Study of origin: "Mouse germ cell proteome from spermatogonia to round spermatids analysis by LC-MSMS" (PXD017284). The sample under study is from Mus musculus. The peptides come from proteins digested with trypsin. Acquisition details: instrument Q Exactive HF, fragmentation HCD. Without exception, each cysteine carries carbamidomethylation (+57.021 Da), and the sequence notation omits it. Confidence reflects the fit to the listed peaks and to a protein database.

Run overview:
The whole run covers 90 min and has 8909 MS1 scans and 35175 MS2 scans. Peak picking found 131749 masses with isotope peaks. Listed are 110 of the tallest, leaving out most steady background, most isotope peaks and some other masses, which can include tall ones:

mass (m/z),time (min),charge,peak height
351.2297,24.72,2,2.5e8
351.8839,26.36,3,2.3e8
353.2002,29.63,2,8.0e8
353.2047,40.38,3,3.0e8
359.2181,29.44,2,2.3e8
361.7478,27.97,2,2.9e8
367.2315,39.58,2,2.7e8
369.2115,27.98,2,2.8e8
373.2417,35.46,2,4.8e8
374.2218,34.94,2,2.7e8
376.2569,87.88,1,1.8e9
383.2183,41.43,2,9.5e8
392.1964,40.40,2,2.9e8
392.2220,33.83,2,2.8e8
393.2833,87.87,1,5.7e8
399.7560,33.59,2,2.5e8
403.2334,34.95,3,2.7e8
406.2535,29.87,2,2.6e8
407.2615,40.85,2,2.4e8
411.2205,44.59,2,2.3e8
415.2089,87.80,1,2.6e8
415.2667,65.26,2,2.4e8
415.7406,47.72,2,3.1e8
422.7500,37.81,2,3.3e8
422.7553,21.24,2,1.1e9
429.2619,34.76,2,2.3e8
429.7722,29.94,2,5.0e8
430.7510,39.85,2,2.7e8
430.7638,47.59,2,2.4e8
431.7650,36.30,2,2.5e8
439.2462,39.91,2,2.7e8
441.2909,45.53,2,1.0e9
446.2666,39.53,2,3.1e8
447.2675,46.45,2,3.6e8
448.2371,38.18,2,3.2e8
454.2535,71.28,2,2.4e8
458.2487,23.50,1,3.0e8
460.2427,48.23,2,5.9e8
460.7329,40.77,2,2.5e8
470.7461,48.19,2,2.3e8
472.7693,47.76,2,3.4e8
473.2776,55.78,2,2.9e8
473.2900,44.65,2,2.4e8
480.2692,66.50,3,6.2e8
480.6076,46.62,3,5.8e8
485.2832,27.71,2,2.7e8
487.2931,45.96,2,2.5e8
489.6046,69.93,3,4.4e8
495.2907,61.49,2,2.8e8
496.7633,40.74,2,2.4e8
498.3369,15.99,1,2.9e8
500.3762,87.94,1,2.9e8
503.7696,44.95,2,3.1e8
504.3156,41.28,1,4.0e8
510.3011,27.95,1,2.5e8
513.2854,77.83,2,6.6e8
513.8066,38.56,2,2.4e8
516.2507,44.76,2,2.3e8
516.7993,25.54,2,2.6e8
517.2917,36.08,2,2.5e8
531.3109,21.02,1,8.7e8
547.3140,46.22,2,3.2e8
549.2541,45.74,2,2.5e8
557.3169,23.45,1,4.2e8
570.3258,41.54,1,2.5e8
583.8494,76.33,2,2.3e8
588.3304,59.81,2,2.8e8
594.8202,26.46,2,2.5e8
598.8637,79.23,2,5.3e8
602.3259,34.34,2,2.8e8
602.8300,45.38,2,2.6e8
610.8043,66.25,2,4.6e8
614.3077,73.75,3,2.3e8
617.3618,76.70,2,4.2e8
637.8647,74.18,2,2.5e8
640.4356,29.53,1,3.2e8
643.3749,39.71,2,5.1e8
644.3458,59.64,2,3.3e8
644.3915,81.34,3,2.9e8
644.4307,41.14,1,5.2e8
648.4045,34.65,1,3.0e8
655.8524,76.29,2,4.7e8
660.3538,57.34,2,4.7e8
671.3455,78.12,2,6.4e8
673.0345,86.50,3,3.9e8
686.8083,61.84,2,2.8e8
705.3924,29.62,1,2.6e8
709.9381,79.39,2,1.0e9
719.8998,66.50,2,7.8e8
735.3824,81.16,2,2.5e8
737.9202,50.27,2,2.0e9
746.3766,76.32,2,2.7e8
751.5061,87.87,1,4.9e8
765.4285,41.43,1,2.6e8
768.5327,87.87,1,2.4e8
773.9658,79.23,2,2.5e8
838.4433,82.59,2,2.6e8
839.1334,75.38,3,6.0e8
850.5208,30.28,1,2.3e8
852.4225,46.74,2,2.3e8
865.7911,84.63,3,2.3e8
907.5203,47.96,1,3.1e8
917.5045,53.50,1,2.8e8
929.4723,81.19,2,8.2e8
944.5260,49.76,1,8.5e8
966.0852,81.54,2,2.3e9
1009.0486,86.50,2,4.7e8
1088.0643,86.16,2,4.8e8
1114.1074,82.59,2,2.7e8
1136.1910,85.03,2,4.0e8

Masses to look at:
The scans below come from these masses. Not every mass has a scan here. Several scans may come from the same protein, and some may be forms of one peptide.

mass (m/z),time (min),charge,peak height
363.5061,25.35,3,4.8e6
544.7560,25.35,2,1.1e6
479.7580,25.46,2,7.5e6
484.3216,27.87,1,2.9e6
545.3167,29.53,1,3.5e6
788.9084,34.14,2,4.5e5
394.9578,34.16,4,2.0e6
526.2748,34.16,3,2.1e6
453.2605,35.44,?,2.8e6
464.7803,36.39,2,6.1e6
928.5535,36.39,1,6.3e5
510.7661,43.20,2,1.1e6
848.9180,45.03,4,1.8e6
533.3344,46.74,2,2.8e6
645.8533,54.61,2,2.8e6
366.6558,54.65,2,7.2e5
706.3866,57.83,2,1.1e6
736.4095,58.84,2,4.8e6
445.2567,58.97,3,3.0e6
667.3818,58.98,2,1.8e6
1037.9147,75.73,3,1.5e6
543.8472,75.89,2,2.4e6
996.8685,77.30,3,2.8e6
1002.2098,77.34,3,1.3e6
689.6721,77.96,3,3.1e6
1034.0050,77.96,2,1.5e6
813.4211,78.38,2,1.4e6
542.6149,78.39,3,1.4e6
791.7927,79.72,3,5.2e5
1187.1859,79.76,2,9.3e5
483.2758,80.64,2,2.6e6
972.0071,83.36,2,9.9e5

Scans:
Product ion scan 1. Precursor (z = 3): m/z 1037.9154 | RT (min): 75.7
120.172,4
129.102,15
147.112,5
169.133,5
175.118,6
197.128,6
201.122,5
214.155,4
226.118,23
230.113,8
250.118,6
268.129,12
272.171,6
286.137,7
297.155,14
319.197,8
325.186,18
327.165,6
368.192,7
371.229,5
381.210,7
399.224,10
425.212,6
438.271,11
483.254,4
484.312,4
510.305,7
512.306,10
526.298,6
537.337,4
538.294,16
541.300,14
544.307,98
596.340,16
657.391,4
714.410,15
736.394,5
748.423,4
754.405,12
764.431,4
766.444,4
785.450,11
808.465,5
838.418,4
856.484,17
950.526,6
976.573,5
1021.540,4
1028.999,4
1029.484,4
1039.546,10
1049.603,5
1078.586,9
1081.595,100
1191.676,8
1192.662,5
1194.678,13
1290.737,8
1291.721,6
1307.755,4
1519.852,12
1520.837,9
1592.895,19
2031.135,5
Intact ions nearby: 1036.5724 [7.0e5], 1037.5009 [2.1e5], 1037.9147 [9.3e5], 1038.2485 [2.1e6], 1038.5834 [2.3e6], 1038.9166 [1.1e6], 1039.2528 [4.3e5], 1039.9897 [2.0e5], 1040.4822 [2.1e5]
Ions assigned: 129.10 y(1)-H2O, 147.11 y(1), 169.13 int PV-CO, 197.13 int PV, 201.12 y(2)-NH3, 226.12 int QP, 230.11 int TQ, 268.13 int PST-H2O, 286.14 int PST, 297.16 b(3)-H2O, 319.20 y(3), 325.19 int PVQ, 327.17 int TQP, 368.19 int PQAA, 399.22 int PSTL, 425.21 int PQAAG, 438.27 int PVQI, 483.25 b(5), 512.31 int PSTLL, 526.30 y(5)-H2O, 537.34 int PVQIV, 538.29 int PQAAGI, 541.30 y(11)²⁺, 544.31 y(5), 596.34 b(6), 657.39 y(6), 714.41 y(7), 736.39 b(8)-H2O, 748.42 y(15)²⁺, 754.41 b(8), 785.45 y(8), 856.48 y(9), 950.53 b(10), 1078.59 b(11), 1081.60 y(11), 1191.68 b(12), 1194.68 y(12), 1290.74 b(13), 1307.76 y(13), 1519.85 b(15), 1520.84 y(30)²⁺, 1592.90 y(16), 2031.14 b(20)
Putative peptide: ADKPAIGTPVQIVTQPSTLLPQAAGIPQTAK
Match confidence: secure

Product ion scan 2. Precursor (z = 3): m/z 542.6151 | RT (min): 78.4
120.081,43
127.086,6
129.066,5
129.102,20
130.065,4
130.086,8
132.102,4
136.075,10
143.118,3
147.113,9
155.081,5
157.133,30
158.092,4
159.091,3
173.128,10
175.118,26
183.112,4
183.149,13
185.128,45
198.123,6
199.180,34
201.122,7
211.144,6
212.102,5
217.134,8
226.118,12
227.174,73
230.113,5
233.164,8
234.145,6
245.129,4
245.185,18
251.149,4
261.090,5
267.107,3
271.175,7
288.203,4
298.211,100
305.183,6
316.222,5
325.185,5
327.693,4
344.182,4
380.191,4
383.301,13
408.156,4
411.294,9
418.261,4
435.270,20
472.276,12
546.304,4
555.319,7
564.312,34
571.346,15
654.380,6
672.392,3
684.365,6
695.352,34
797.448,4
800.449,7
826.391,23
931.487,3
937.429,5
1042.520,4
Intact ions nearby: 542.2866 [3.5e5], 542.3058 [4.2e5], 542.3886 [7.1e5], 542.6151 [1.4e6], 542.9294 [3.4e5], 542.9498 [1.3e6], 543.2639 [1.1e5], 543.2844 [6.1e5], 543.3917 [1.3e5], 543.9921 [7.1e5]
Ions assigned: 120.08 immonium F, 158.09 y(1)-NH3, 175.12 y(1), 271.18 y(2)-NH3, 288.20 y(2), 327.69 b(6)-H2O²⁺, 344.18 int TEL, 408.16 int MEF, 435.27 y(3), 472.28 b(4), 546.30 y(4)-H2O, 564.31 y(4), 571.35 b(5), 654.38 b(6)-H2O, 672.39 b(6), 695.35 y(5), 800.45 b(7), 826.39 y(6), 931.49 b(8), 937.43 y(7)-NH3
Putative peptide: KTELVTQMMEFIR
Match confidence: secure

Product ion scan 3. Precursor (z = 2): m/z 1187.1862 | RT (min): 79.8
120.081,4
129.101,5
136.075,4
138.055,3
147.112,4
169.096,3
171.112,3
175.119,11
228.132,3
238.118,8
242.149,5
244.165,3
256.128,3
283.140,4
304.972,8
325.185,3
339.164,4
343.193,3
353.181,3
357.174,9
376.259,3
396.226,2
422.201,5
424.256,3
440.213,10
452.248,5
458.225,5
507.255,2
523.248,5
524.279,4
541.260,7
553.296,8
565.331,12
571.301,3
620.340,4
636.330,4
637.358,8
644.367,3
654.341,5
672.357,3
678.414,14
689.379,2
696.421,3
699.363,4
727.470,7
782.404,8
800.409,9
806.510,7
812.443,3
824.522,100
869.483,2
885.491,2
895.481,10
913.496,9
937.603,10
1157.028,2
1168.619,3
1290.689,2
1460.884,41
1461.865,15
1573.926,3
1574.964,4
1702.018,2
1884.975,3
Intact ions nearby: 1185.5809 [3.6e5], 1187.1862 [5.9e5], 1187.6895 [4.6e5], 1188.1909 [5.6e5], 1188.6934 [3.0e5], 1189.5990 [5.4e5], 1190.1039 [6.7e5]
Ions assigned: 129.10 y(1)-H2O, 147.11 y(1), 169.10 int PA, 171.11 a(2), 228.13 a(3), 238.12 b(3)-H2O, 242.15 int IQ, 256.13 b(3), 283.14 int PAN, 339.16 b(4)-H2O, 353.18 int PPGT, 357.17 b(4), 440.21 b(5)-H2O, 452.25 int PPGTV, 458.23 b(5), 524.28 int PANLQ, 541.26 b(6)-H2O, 565.33 int PPGTVL, 654.34 b(7)-H2O, 672.36 b(7), 727.47 y(7), 782.40 b(8)-H2O, 800.41 b(8), 806.51 y(8)-H2O, 824.52 y(8), 895.48 b(9)-H2O, 913.50 b(9), 937.60 y(9), 1290.69 b(13)-H2O, 1460.88 y(14), 1702.02 y(16), 1884.98 b(19)-NH3
Putative peptide: TPGTTTIQLPANLQLPPGTVLIK
Match confidence: probable

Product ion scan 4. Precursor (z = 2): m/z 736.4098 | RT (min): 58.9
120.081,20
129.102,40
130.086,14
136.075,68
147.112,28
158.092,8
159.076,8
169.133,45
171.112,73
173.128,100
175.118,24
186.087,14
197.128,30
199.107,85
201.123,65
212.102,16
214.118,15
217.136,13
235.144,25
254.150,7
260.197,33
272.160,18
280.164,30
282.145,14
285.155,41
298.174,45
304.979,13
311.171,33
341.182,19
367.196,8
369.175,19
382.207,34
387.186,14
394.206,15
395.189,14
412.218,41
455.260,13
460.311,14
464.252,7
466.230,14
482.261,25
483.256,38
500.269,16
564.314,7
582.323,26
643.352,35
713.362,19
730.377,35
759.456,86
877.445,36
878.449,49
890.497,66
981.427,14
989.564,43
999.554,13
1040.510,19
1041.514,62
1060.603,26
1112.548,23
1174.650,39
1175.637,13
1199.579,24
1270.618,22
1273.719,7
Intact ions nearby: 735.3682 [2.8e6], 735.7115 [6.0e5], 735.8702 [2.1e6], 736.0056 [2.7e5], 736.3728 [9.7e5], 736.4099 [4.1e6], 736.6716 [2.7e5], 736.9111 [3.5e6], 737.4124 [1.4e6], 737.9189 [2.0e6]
Ions assigned: 129.10 y(1)-H2O, 130.09 y(1)-NH3, 147.11 y(1), 158.09 int NA-CO, 169.13 int PV-CO, 171.11 a(2), 173.13 int SI-CO, 186.09 int NA, 197.13 int PV, 199.11 b(2), 201.12 int SI, 214.12 int VN, 260.20 y(2), 280.16 b(3)-H2O, 285.16 int VNA, 298.17 b(3), 311.17 int PVN, 382.21 int PVNA, 387.19 int PTTS, 394.21 b(4)-H2O, 395.19 b(4)-NH3, 412.22 b(4), 455.26 a(5), 460.31 y(4), 466.23 b(5)-NH3, 483.26 b(5), 500.27 int PTTSI, 564.31 b(6)-H2O, 582.32 b(6), 713.36 b(7), 759.46 y(7), 890.50 y(8), 989.56 y(9), 1060.60 y(10), 1174.65 y(11), 1273.72 y(12)
Putative peptide: TPVNAVMPTTSIIK
Match confidence: secure

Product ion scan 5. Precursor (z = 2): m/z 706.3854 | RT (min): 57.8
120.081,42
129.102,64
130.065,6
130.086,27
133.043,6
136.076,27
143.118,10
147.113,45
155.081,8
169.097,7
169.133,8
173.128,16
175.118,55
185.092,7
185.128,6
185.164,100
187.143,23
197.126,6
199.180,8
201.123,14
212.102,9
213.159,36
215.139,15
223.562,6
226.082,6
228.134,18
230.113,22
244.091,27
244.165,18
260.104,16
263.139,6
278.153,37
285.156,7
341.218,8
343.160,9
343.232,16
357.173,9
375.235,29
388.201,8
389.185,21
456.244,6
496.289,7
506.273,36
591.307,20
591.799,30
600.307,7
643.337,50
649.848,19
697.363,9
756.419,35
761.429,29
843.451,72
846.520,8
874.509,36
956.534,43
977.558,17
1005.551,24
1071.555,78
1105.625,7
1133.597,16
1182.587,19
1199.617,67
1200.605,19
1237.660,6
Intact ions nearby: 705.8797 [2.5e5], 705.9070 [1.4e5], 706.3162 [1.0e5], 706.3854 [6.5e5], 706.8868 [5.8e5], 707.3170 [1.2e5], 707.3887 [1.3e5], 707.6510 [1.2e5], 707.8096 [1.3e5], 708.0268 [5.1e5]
Ions assigned: 173.13 int LS-CO, 175.12 y(1), 185.16 a(2), 201.12 int LS, 213.16 b(2), 228.13 int VQ, 244.09 int QD, 341.22 b(3), 343.16 int VQD, 375.24 y(3), 456.24 b(4), 506.27 y(4), 591.31 y(10)-H2O²⁺, 591.80 y(10)-NH3²⁺, 643.34 y(5), 649.85 y(11)²⁺, 756.42 y(6), 843.45 y(7), 956.53 y(8), 1071.56 y(9), 1182.59 y(10)-NH3, 1199.62 y(10), 1237.66 b(11)
Putative peptide: IVQDLSLHMSLR
Match confidence: secure

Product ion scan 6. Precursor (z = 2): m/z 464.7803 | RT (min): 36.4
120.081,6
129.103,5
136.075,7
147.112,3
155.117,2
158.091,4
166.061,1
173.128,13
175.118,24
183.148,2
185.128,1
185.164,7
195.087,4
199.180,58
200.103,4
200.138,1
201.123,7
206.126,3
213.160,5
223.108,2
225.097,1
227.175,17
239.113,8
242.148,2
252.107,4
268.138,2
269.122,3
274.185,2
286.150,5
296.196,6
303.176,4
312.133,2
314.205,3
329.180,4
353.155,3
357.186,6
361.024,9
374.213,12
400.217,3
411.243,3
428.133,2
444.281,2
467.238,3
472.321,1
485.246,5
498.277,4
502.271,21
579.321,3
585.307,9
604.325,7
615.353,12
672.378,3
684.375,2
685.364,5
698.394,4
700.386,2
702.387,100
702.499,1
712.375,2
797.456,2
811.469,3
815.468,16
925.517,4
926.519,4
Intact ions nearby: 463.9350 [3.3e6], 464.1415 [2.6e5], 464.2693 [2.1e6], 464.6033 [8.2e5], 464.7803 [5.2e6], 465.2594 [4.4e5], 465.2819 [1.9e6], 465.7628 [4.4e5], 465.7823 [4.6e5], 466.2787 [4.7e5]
Ions assigned: 158.09 y(1)-NH3, 173.13 int LS-CO, 175.12 y(1), 199.18 a(2), 200.10 int QA, 201.12 int LS, 227.18 b(2), 242.15 int LQ, 286.15 y(2)-NH3, 296.20 b(3)-H2O, 303.18 y(2), 314.21 b(3), 329.18 int SLQ, 357.19 y(3)-NH3, 374.21 y(3), 400.22 int SLQA, 485.25 y(4)-NH3, 502.27 y(4), 615.35 y(5), 684.38 y(6)-H2O, 685.36 y(6)-NH3, 702.39 y(6), 797.46 y(7)-H2O, 815.47 y(7)
Putative peptide: LLSLQAQR
Match confidence: secure
Likely also present: LLTHNLLSSHVR (3+), giving 274.19 y(2), 411.24 y(3), 498.28 y(4), 579.32 b(5), 585.31 y(5), 698.39 y(6), 925.52 y(8)

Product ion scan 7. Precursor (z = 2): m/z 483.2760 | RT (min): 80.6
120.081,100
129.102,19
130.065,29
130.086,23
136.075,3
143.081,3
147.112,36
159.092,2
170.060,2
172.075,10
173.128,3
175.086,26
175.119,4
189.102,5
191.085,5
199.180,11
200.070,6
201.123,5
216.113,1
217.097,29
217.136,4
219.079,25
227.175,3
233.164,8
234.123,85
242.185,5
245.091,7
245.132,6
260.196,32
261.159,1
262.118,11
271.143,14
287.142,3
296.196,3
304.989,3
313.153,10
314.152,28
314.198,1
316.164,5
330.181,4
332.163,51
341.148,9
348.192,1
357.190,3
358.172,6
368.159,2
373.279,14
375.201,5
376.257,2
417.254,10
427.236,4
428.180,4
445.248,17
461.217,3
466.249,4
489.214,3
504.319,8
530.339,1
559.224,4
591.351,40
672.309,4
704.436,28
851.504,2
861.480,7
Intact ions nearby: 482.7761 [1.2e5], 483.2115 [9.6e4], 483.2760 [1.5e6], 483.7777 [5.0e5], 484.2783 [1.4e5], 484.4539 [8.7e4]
Ions assigned: 120.08 immonium F, 129.10 y(1)-H2O, 130.09 y(1)-NH3, 147.11 y(1), 173.13 int LS-CO, 191.09 int SM-CO, 199.18 int LI-CO, 201.12 int LS, 217.14 int ML-CO, 219.08 int SM, 227.18 int LI, 233.16 int FL-CO, 234.12 a(2), 242.19 y(2)-H2O, 245.09 b(2)-NH3, 245.13 int ML, 260.20 y(2), 261.16 int FL, 262.12 b(2), 314.15 int LSM-H2O, 330.18 int FLS-H2O, 332.16 int LSM, 348.19 int FLS, 357.19 b(3)-H2O, 358.17 b(3)-NH3, 373.28 y(3), 375.20 b(3), 417.25 y(7)-H2O²⁺, 445.25 int LSML, 504.32 y(4), 591.35 y(5), 704.44 y(6), 851.50 y(7)
Putative peptide: NFLSMLIK
Match confidence: secure

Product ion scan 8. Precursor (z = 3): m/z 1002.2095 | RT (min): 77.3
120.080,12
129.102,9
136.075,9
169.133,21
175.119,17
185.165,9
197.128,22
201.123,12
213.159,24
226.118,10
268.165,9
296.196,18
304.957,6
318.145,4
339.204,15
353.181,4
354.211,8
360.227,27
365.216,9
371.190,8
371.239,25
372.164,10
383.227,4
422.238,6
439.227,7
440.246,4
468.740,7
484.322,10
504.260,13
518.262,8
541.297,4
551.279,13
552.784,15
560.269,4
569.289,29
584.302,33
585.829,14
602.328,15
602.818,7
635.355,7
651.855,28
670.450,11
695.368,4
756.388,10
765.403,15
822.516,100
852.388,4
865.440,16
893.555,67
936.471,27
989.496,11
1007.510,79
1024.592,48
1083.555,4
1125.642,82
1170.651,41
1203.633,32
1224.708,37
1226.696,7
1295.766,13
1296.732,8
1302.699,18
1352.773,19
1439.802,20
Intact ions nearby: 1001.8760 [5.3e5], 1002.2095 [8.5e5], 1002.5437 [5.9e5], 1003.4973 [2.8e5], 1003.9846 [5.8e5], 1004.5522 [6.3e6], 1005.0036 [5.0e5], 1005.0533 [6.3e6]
Ions assigned: 169.13 int PV-CO, 175.12 y(1), 197.13 int PV, 201.12 int VT, 226.12 b(3), 268.17 int APV, 339.20 b(4), 354.21 y(3)-NH3, 371.24 y(3), 383.23 int AP(ox)VV, 422.24 b(5)-H2O, 439.23 int PAGAAA, 440.25 b(5), 484.32 y(4), 541.30 a(6), 551.28 b(6)-H2O, 569.29 b(6), 822.52 y(8), 865.44 b(10), 893.56 y(9), 936.47 b(11), 989.50 b(12)-H2O, 1007.51 b(12), 1024.59 y(10), 1125.64 y(11), 1224.71 y(12), 1352.77 y(14), 1439.80 y(15)
Putative peptide: PAGLTEPAGAAAP(ox)VVSSASGAVTMAPVAALPVR isolated at M+2
Match confidence: probable

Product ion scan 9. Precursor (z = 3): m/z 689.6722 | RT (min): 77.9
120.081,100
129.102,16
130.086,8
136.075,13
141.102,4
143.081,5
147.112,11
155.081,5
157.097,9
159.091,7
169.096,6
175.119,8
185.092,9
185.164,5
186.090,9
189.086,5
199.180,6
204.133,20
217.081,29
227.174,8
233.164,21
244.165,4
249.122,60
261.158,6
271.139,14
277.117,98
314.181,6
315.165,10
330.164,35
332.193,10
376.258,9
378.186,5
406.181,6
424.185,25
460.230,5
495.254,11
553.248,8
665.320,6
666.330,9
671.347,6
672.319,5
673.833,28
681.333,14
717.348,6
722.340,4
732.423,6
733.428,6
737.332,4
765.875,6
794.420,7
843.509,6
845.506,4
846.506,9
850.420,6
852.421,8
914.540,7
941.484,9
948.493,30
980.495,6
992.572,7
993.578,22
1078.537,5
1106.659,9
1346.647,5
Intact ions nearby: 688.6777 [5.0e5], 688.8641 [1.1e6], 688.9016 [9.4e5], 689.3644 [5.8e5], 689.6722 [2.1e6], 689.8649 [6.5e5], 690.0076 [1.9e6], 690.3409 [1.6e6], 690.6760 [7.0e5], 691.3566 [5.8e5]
Ions assigned: 120.08 immonium F, 129.10 y(1)-H2O, 130.09 y(1)-NH3, 136.08 immonium Y, 147.11 y(1), 155.08 int PG, 157.10 int PS-CO, 159.09 immonium W, 185.09 int PS, 204.13 y(2), 233.16 int FI-CO, 249.12 a(2), 261.16 int FI, 277.12 b(2), 314.18 y(3)-H2O, 315.17 y(3)-NH3, 332.19 y(3), 406.18 int PGNH, 424.19 b(3), 495.25 y(4), 553.25 int PGNHF, 665.32 y(11)-NH3²⁺, 666.33 int PGNHFI, 673.83 y(11)²⁺, 681.33 y(5), 717.35 y(12)²⁺, 765.88 y(13)²⁺, 794.42 y(6), 941.48 y(7), 1078.54 y(8), 1346.65 y(11)
Putative peptide: FEFIPSPGNHFIWYQGK
Match confidence: secure

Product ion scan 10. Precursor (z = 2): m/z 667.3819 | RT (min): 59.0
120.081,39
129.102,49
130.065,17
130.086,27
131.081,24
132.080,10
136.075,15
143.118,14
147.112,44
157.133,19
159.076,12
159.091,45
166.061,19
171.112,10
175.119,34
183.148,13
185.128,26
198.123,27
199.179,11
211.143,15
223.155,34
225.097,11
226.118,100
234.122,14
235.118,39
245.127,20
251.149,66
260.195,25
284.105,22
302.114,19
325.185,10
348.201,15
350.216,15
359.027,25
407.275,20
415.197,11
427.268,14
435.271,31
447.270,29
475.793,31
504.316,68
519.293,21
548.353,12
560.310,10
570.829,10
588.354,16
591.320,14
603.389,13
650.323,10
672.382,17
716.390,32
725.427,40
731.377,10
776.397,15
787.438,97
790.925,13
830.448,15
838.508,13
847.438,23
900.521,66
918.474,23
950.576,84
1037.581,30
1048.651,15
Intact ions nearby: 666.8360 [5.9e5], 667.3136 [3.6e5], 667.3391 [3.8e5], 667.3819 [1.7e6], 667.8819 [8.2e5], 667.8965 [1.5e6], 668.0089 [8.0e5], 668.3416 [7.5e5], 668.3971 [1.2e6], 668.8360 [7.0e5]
Ions assigned: 120.08 immonium F, 129.10 y(1)-H2O, 130.09 y(1)-NH3, 131.08 a(2), 147.11 y(1), 159.08 b(2), 260.20 y(2), 348.20 int PHL, 350.22 int HLV, 427.27 y(7)²⁺, 447.27 int PHLV, 475.79 y(8)²⁺, 504.32 y(4), 588.35 y(10)²⁺, 603.39 y(5), 672.38 int PQPHLV, 731.38 b(7), 830.45 b(8), 950.58 y(8)
Putative peptide: SAPQPHLVPFLK
Match confidence: secure
Likely also present: ALIHLAGVSLGQR (2+), giving 175.12 y(1), 185.13 b(2), 435.27 b(4), 548.35 b(5), 560.31 y(5), 787.44 y(8), 900.52 y(9), 1037.58 y(10)

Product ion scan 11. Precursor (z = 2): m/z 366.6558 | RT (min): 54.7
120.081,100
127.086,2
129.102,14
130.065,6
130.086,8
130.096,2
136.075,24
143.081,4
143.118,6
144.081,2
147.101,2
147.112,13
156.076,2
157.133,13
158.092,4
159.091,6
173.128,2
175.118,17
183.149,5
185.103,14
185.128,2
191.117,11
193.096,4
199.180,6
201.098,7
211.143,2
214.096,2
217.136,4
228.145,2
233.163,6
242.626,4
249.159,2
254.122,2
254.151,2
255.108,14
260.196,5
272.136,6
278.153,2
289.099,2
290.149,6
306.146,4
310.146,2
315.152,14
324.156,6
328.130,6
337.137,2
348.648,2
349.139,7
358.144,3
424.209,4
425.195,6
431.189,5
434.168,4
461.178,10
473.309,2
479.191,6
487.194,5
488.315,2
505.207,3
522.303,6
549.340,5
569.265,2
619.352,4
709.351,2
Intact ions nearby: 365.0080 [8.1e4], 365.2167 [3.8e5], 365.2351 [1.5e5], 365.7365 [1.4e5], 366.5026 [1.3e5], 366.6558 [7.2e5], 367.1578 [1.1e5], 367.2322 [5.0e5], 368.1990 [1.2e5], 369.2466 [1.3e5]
Ions assigned: no ion series assigned
Putative peptide: not identified

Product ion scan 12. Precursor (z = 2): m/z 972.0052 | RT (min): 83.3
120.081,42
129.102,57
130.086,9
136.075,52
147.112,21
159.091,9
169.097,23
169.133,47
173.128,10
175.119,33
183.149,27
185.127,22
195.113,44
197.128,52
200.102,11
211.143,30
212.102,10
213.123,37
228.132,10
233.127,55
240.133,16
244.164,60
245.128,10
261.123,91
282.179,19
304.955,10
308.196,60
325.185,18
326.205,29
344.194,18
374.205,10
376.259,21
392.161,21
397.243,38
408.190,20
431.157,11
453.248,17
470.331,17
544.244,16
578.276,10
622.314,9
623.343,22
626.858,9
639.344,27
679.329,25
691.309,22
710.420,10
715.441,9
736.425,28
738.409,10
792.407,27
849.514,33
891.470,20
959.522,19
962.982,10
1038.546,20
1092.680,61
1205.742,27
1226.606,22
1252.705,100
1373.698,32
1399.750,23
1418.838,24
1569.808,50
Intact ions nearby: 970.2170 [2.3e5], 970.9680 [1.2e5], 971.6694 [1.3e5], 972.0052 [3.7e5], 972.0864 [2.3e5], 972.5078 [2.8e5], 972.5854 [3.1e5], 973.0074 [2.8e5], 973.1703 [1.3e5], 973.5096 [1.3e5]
Ions assigned: 120.08 immonium F, 129.10 y(1)-H2O, 130.09 y(1)-NH3, 136.08 immonium Y, 147.11 y(1), 233.13 a(2), 261.12 b(2), 308.20 int PLP, 344.19 int PVF, 374.21 b(3), 453.25 b(4)-H2O, 578.28 y(6), 679.33 y(7), 792.41 y(8), 891.47 y(9), 1038.55 y(10), 1373.70 y(13), 1569.81 y(15)
Putative peptide: YPLPVFSTFVLTGSSAEK
Match confidence: secure

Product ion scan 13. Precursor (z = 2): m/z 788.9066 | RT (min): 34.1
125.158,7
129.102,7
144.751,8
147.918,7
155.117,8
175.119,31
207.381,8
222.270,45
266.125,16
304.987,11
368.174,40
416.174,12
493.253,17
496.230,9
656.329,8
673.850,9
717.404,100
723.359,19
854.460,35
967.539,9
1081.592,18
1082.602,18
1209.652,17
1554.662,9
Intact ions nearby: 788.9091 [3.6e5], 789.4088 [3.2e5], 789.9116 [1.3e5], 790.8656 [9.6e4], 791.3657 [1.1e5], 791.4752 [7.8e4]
Ions assigned: 175.12 y(1), 266.13 int HQ, 368.17 b(3), 493.25 int HQNI, 496.23 b(4), 673.85 y(11)²⁺, 717.40 y(6), 723.36 b(6), 854.46 y(7), 967.54 y(8), 1081.59 y(9), 1082.60 y(9) 13C, 1209.65 y(10)
Putative peptide: VMHQNIHPFLGQR
Match confidence: secure

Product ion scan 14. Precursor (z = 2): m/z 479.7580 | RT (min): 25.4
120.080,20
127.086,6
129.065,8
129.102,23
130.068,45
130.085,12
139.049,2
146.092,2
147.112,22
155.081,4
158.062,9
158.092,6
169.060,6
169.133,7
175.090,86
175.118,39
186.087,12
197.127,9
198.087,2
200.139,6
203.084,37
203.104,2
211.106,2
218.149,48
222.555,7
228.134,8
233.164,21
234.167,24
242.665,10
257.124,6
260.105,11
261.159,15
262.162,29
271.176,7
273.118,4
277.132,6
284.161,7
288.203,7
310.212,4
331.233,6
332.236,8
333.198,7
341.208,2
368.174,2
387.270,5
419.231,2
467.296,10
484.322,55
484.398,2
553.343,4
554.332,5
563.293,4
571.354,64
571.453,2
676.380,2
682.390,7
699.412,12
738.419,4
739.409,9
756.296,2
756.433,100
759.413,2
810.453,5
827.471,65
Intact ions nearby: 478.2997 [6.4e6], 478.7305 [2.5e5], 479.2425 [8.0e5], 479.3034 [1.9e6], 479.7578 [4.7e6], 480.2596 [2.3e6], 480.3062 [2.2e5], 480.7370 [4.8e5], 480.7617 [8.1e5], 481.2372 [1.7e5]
Ions assigned: no ion series assigned
Putative peptide: no confident match

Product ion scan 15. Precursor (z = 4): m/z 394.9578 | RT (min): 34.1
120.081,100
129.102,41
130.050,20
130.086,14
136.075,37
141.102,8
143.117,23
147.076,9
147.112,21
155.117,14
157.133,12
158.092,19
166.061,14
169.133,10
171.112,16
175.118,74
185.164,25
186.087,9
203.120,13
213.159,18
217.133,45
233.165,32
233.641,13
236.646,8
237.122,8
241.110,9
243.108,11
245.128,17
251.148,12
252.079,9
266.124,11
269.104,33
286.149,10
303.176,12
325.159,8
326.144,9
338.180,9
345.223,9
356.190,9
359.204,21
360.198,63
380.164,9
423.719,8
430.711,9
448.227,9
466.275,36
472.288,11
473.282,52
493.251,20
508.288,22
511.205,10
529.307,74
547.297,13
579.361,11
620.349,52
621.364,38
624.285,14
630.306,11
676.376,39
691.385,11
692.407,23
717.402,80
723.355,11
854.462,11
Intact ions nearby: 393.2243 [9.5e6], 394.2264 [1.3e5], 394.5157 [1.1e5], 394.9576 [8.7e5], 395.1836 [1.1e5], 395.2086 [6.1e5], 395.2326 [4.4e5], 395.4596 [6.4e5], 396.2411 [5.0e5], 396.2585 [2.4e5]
The same neutral mass as scan 13, in a different charge state and at about the same time. Shared peaks include scan 13's b(6), y(1), y(6) and y(7).
Ions assigned: 120.08 immonium F, 158.09 y(1)-NH3, 175.12 y(1), 203.12 a(2), 286.15 y(2)-NH3, 303.18 y(2), 356.19 int QNI, 359.20 y(6)²⁺, 360.20 y(3), 380.16 int HQN, 430.71 b(7)²⁺, 473.28 y(4), 493.25 y(12)³⁺, 511.21 int MHQN, 620.35 y(5), 717.40 y(6), 723.36 b(6), 854.46 y(7)
Putative peptide: VMHQNIHPFLGQR
Match confidence: secure

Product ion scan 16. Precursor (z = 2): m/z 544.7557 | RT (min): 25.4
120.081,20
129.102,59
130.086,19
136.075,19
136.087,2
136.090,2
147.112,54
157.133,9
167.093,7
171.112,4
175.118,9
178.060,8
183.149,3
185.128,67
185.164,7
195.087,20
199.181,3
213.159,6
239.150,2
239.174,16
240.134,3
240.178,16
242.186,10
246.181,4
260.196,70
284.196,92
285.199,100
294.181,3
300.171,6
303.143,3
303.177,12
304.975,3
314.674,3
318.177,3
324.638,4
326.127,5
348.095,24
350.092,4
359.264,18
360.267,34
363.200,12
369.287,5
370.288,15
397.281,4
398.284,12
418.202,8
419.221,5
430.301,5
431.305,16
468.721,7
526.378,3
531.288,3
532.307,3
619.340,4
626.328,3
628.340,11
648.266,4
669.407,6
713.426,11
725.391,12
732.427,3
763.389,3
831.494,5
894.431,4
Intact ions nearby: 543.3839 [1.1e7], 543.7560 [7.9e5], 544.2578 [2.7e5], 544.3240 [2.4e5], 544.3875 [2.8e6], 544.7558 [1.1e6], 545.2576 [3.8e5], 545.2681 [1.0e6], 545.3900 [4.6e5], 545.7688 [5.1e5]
Ions assigned: 120.08 immonium F, 129.10 y(1)-H2O, 130.09 y(1)-NH3, 147.11 y(1), 167.09 a(2), 195.09 b(2), 294.18 y(2), 324.64 b(6)²⁺, 326.13 b(3), 626.33 y(5), 648.27 b(6), 763.39 y(6), 894.43 y(7)
Putative peptide: GHMHANFFK
Match confidence: secure

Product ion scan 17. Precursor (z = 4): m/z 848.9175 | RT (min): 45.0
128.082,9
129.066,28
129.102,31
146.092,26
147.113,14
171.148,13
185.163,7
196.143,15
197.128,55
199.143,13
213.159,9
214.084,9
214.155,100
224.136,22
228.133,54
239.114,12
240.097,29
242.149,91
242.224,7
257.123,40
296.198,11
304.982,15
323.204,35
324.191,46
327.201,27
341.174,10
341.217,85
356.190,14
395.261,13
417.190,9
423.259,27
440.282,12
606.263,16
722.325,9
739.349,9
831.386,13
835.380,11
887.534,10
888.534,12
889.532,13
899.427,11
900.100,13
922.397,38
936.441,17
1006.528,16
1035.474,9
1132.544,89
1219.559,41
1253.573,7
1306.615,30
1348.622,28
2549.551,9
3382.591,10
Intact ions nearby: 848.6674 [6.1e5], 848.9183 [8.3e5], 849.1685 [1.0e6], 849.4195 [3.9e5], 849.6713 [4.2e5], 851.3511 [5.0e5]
Ions assigned: 129.10 y(1)-H2O, 147.11 y(1), 171.15 int VV-CO, 185.16 int LV-CO, 199.14 int VV, 213.16 int LV, 214.16 a(2), 224.14 b(2)-H2O, 228.13 int VQ, 242.15 b(2), 257.12 int QQ, 323.20 b(3)-H2O, 324.19 b(3)-NH3, 327.20 int VVQ, 341.22 b(3), 356.19 int VQQ, 423.26 b(4)-NH3, 440.28 b(4), 606.26 y(5), 722.33 y(13)²⁺, 835.38 y(7), 899.43 y(26)³⁺, 922.40 y(8), 1006.53 b(10)-H2O, 1035.47 y(9), 1132.54 y(10), 1219.56 y(11), 1306.62 y(12), 1348.62 y(26)²⁺
Putative peptide: QLVVQQPSGSSVNHVTSISHSSPLSTQNCGQK isolated at M+1
Match confidence: probable

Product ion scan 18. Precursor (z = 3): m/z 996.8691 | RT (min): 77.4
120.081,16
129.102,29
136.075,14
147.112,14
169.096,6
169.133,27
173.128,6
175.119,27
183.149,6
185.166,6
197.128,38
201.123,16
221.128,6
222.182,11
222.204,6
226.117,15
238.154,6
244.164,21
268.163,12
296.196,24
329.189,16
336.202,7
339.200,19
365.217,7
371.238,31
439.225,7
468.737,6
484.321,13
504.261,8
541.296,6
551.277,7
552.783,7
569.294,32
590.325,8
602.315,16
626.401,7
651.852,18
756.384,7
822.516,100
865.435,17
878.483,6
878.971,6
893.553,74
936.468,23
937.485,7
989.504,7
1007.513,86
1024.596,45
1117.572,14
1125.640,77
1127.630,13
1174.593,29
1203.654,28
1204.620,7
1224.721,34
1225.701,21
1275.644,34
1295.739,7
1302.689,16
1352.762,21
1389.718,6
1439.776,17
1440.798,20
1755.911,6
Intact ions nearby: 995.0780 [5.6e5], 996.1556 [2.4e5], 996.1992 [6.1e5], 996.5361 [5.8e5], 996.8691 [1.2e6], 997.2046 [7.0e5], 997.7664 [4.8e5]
Ions assigned: 169.10 b(2), 169.13 int PV-CO, 173.13 int VT-CO, 175.12 y(1), 197.13 int PV, 201.12 int VT, 226.12 b(3), 268.16 int APV, 296.20 int PVV, 339.20 b(4), 371.24 y(3), 439.23 int PAGAAA, 484.32 y(4), 541.30 a(6), 551.28 b(6)-H2O, 569.29 b(6), 626.40 y(6), 822.52 y(8), 865.44 b(10), 893.55 y(9), 936.47 b(11), 989.50 b(12)-H2O, 1007.51 b(12), 1024.60 y(10), 1125.64 y(11), 1203.65 b(14), 1224.72 y(12), 1295.74 y(13), 1302.69 b(15), 1352.76 y(14), 1389.72 b(16), 1439.78 y(15)
Putative peptide: PAGLTEPAGAAAPVVSSASGAVTMAPVAALPVR isolated at M+2
Match confidence: secure

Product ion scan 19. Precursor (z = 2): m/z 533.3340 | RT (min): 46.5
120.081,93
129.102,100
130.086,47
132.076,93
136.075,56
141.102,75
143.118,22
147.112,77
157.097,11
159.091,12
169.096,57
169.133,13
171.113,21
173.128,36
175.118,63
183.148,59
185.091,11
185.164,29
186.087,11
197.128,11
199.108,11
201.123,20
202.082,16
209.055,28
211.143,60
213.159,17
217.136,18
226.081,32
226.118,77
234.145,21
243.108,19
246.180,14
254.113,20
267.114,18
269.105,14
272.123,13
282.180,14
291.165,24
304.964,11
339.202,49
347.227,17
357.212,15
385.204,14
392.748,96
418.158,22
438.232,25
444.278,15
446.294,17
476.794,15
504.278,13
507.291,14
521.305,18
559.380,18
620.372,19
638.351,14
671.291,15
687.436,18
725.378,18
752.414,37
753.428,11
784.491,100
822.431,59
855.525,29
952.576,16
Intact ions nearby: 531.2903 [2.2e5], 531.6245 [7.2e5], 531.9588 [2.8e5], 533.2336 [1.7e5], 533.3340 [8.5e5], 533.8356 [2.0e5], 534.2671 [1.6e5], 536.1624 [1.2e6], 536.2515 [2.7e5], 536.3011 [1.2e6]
Ions assigned: 129.10 y(1)-H2O, 130.09 y(1)-NH3, 147.11 y(1), 183.15 a(2), 211.14 b(2), 246.18 y(2), 282.18 b(3), 339.20 int PQI, 347.23 y(3), 392.75 y(7)²⁺, 446.29 y(4), 476.79 y(9)²⁺, 507.29 b(5), 559.38 y(5), 620.37 b(6), 687.44 y(6), 784.49 y(7), 855.53 y(8), 952.58 y(9)
Putative peptide: LPAPQIVTVK
Match confidence: secure

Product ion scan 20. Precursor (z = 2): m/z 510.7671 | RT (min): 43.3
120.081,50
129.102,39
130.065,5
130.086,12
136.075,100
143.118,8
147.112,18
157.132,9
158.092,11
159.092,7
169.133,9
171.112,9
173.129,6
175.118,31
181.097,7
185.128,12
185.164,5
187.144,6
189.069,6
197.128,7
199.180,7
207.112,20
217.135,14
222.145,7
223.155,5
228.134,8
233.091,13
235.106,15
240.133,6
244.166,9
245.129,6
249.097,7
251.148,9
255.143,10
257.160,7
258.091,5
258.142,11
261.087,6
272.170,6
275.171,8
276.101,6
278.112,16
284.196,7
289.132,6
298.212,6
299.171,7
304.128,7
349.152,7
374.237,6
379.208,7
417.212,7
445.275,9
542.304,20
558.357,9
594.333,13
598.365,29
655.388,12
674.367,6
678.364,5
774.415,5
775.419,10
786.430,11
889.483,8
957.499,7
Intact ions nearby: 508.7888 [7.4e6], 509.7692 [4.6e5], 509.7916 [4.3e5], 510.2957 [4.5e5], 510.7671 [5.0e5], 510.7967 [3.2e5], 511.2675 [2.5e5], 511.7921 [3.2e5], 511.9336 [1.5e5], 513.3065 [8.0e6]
Ions assigned: 120.08 immonium F, 158.09 y(1)-NH3, 175.12 y(1), 189.07 b(2), 258.09 b(3)-H2O, 276.10 b(3), 598.37 y(5), 889.48 y(8)
Putative peptide: MGSFPVVQR
Match confidence: secure

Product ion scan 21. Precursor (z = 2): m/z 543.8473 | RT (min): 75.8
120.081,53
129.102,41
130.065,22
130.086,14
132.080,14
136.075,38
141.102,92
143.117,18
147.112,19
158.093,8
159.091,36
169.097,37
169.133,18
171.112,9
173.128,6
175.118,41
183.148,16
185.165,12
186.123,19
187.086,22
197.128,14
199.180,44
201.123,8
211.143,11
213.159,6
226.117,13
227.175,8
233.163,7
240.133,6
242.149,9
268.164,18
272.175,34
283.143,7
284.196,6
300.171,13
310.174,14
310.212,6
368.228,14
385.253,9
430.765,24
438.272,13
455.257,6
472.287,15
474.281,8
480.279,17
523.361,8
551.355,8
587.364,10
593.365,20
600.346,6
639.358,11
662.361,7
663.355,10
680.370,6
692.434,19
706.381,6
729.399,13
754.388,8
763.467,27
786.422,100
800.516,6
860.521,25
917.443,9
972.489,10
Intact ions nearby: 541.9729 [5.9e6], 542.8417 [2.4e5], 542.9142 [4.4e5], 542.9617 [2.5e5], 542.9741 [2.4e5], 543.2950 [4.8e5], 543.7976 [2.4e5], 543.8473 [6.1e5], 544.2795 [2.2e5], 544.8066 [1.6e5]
Ions assigned: 129.10 y(1)-H2O, 130.09 y(1)-NH3, 136.08 immonium Y, 147.11 y(1), 199.18 a(2), 227.18 b(2), 268.16 int PAV, 284.20 int AVL, 310.17 y(2), 430.77 y(8)²⁺, 438.27 int PAVLG, 480.28 y(4), 551.36 int PAVLGL, 593.37 y(5), 692.43 y(6), 763.47 y(7), 860.52 y(8)
Putative peptide: LLPAVLGLYK
Match confidence: secure

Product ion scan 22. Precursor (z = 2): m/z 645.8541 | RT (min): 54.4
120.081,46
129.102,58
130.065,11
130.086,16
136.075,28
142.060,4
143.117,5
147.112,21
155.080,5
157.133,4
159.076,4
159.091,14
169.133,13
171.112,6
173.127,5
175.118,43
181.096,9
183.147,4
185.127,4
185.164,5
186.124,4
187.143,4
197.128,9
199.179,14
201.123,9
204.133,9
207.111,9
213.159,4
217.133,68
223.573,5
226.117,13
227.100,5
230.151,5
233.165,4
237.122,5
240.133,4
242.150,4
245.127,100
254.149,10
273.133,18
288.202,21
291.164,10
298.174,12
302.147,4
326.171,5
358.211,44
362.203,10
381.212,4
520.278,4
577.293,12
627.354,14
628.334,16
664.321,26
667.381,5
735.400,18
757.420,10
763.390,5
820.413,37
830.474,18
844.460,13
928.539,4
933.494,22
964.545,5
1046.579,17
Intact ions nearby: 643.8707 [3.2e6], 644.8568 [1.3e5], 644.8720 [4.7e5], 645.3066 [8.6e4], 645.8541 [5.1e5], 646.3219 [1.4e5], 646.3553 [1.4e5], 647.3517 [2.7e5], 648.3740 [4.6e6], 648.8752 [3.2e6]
Ions assigned: 120.08 immonium F, 129.10 y(1)-H2O, 130.09 y(1)-NH3, 143.12 int IG-CO, 147.11 y(1), 159.08 int GT, 171.11 int IG, 186.12 y(2)-H2O, 204.13 y(2), 217.13 a(2), 245.13 b(2), 291.16 y(3), 358.21 b(3), 362.20 y(4), 577.29 y(7), 664.32 y(8), 763.39 y(9), 820.41 y(10), 933.49 y(11), 1046.58 y(12)
Putative peptide: PFLIGVSGGTASGK
Match confidence: secure

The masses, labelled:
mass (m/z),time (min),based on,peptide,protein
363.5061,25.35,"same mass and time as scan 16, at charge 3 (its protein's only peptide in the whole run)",GHMHANFFK,Cyp17a1 (rests on one peptide)
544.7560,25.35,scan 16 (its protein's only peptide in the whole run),GHMHANFFK,Cyp17a1 (rests on one peptide)
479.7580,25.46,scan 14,not assigned,-
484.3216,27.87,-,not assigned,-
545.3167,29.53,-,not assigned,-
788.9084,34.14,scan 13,VMHQNIHPFLGQR,Mroh1
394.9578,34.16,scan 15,VMHQNIHPFLGQR,Mroh1
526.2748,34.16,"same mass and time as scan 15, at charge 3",VMHQNIHPFLGQR,Mroh1
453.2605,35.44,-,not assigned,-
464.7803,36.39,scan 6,LLSLQAQR,Taf4b
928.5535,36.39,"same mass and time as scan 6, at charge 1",LLSLQAQR,Taf4b
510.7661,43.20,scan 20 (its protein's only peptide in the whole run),MGSFPVVQR,Col22a1 (rests on one peptide)
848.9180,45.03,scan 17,QLVVQQPSGSSVNHVTSISHSSPLSTQNCGQK isolated at M+1,Taf4b
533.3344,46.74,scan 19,LPAPQIVTVK,Taf4b
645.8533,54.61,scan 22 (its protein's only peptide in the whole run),PFLIGVSGGTASGK,Uck2 (or a close relative) (rests on one peptide)
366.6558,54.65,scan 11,not assigned,-
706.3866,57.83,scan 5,IVQDLSLHMSLR,Rfc1
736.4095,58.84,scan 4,TPVNAVMPTTSIIK,a variant or close relative of Taf4b
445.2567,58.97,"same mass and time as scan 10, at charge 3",SAPQPHLVPFLK,Taf4b
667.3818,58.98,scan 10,SAPQPHLVPFLK,Taf4b
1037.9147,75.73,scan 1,ADKPAIGTPVQIVTQPSTLLPQAAGIPQTAK,Taf4b
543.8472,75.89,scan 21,LLPAVLGLYK,Mroh1
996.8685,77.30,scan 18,PAGLTEPAGAAAPVVSSASGAVTMAPVAALPVR isolated at M+2,Taf4b
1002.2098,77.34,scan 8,PAGLTEPAGAAAP(ox)VVSSASGAVTMAPVAALPVR isolated at M+2,Taf4b
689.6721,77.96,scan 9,FEFIPSPGNHFIWYQGK,Bcs1l
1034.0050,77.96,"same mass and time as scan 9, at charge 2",FEFIPSPGNHFIWYQGK,Bcs1l
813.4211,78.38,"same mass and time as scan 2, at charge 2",KTELVTQMMEFIR,Mroh1
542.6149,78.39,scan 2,KTELVTQMMEFIR,Mroh1
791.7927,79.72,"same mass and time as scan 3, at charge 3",TPGTTTIQLPANLQLPPGTVLIK,Taf4b
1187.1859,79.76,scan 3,TPGTTTIQLPANLQLPPGTVLIK,Taf4b
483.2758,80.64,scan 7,NFLSMLIK,Taf4b
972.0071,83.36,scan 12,YPLPVFSTFVLTGSSAEK,Dennd4c

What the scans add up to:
- Scans 1, 3, 4, 6, 7, 8, 10, 17, 18 and 19: 9 peptides of Transcription initiation factor TFIID subunit 4B (Taf4b, G5E8Z2) or of its close relatives.
- Scans 2, 13, 15 and 21: 3 peptides of Maestro heat-like repeat-containing protein family member 1 (Mroh1, E0CZ22). These scans cover residues 266-275, 565-577 and 816-828 of its 1640 residues.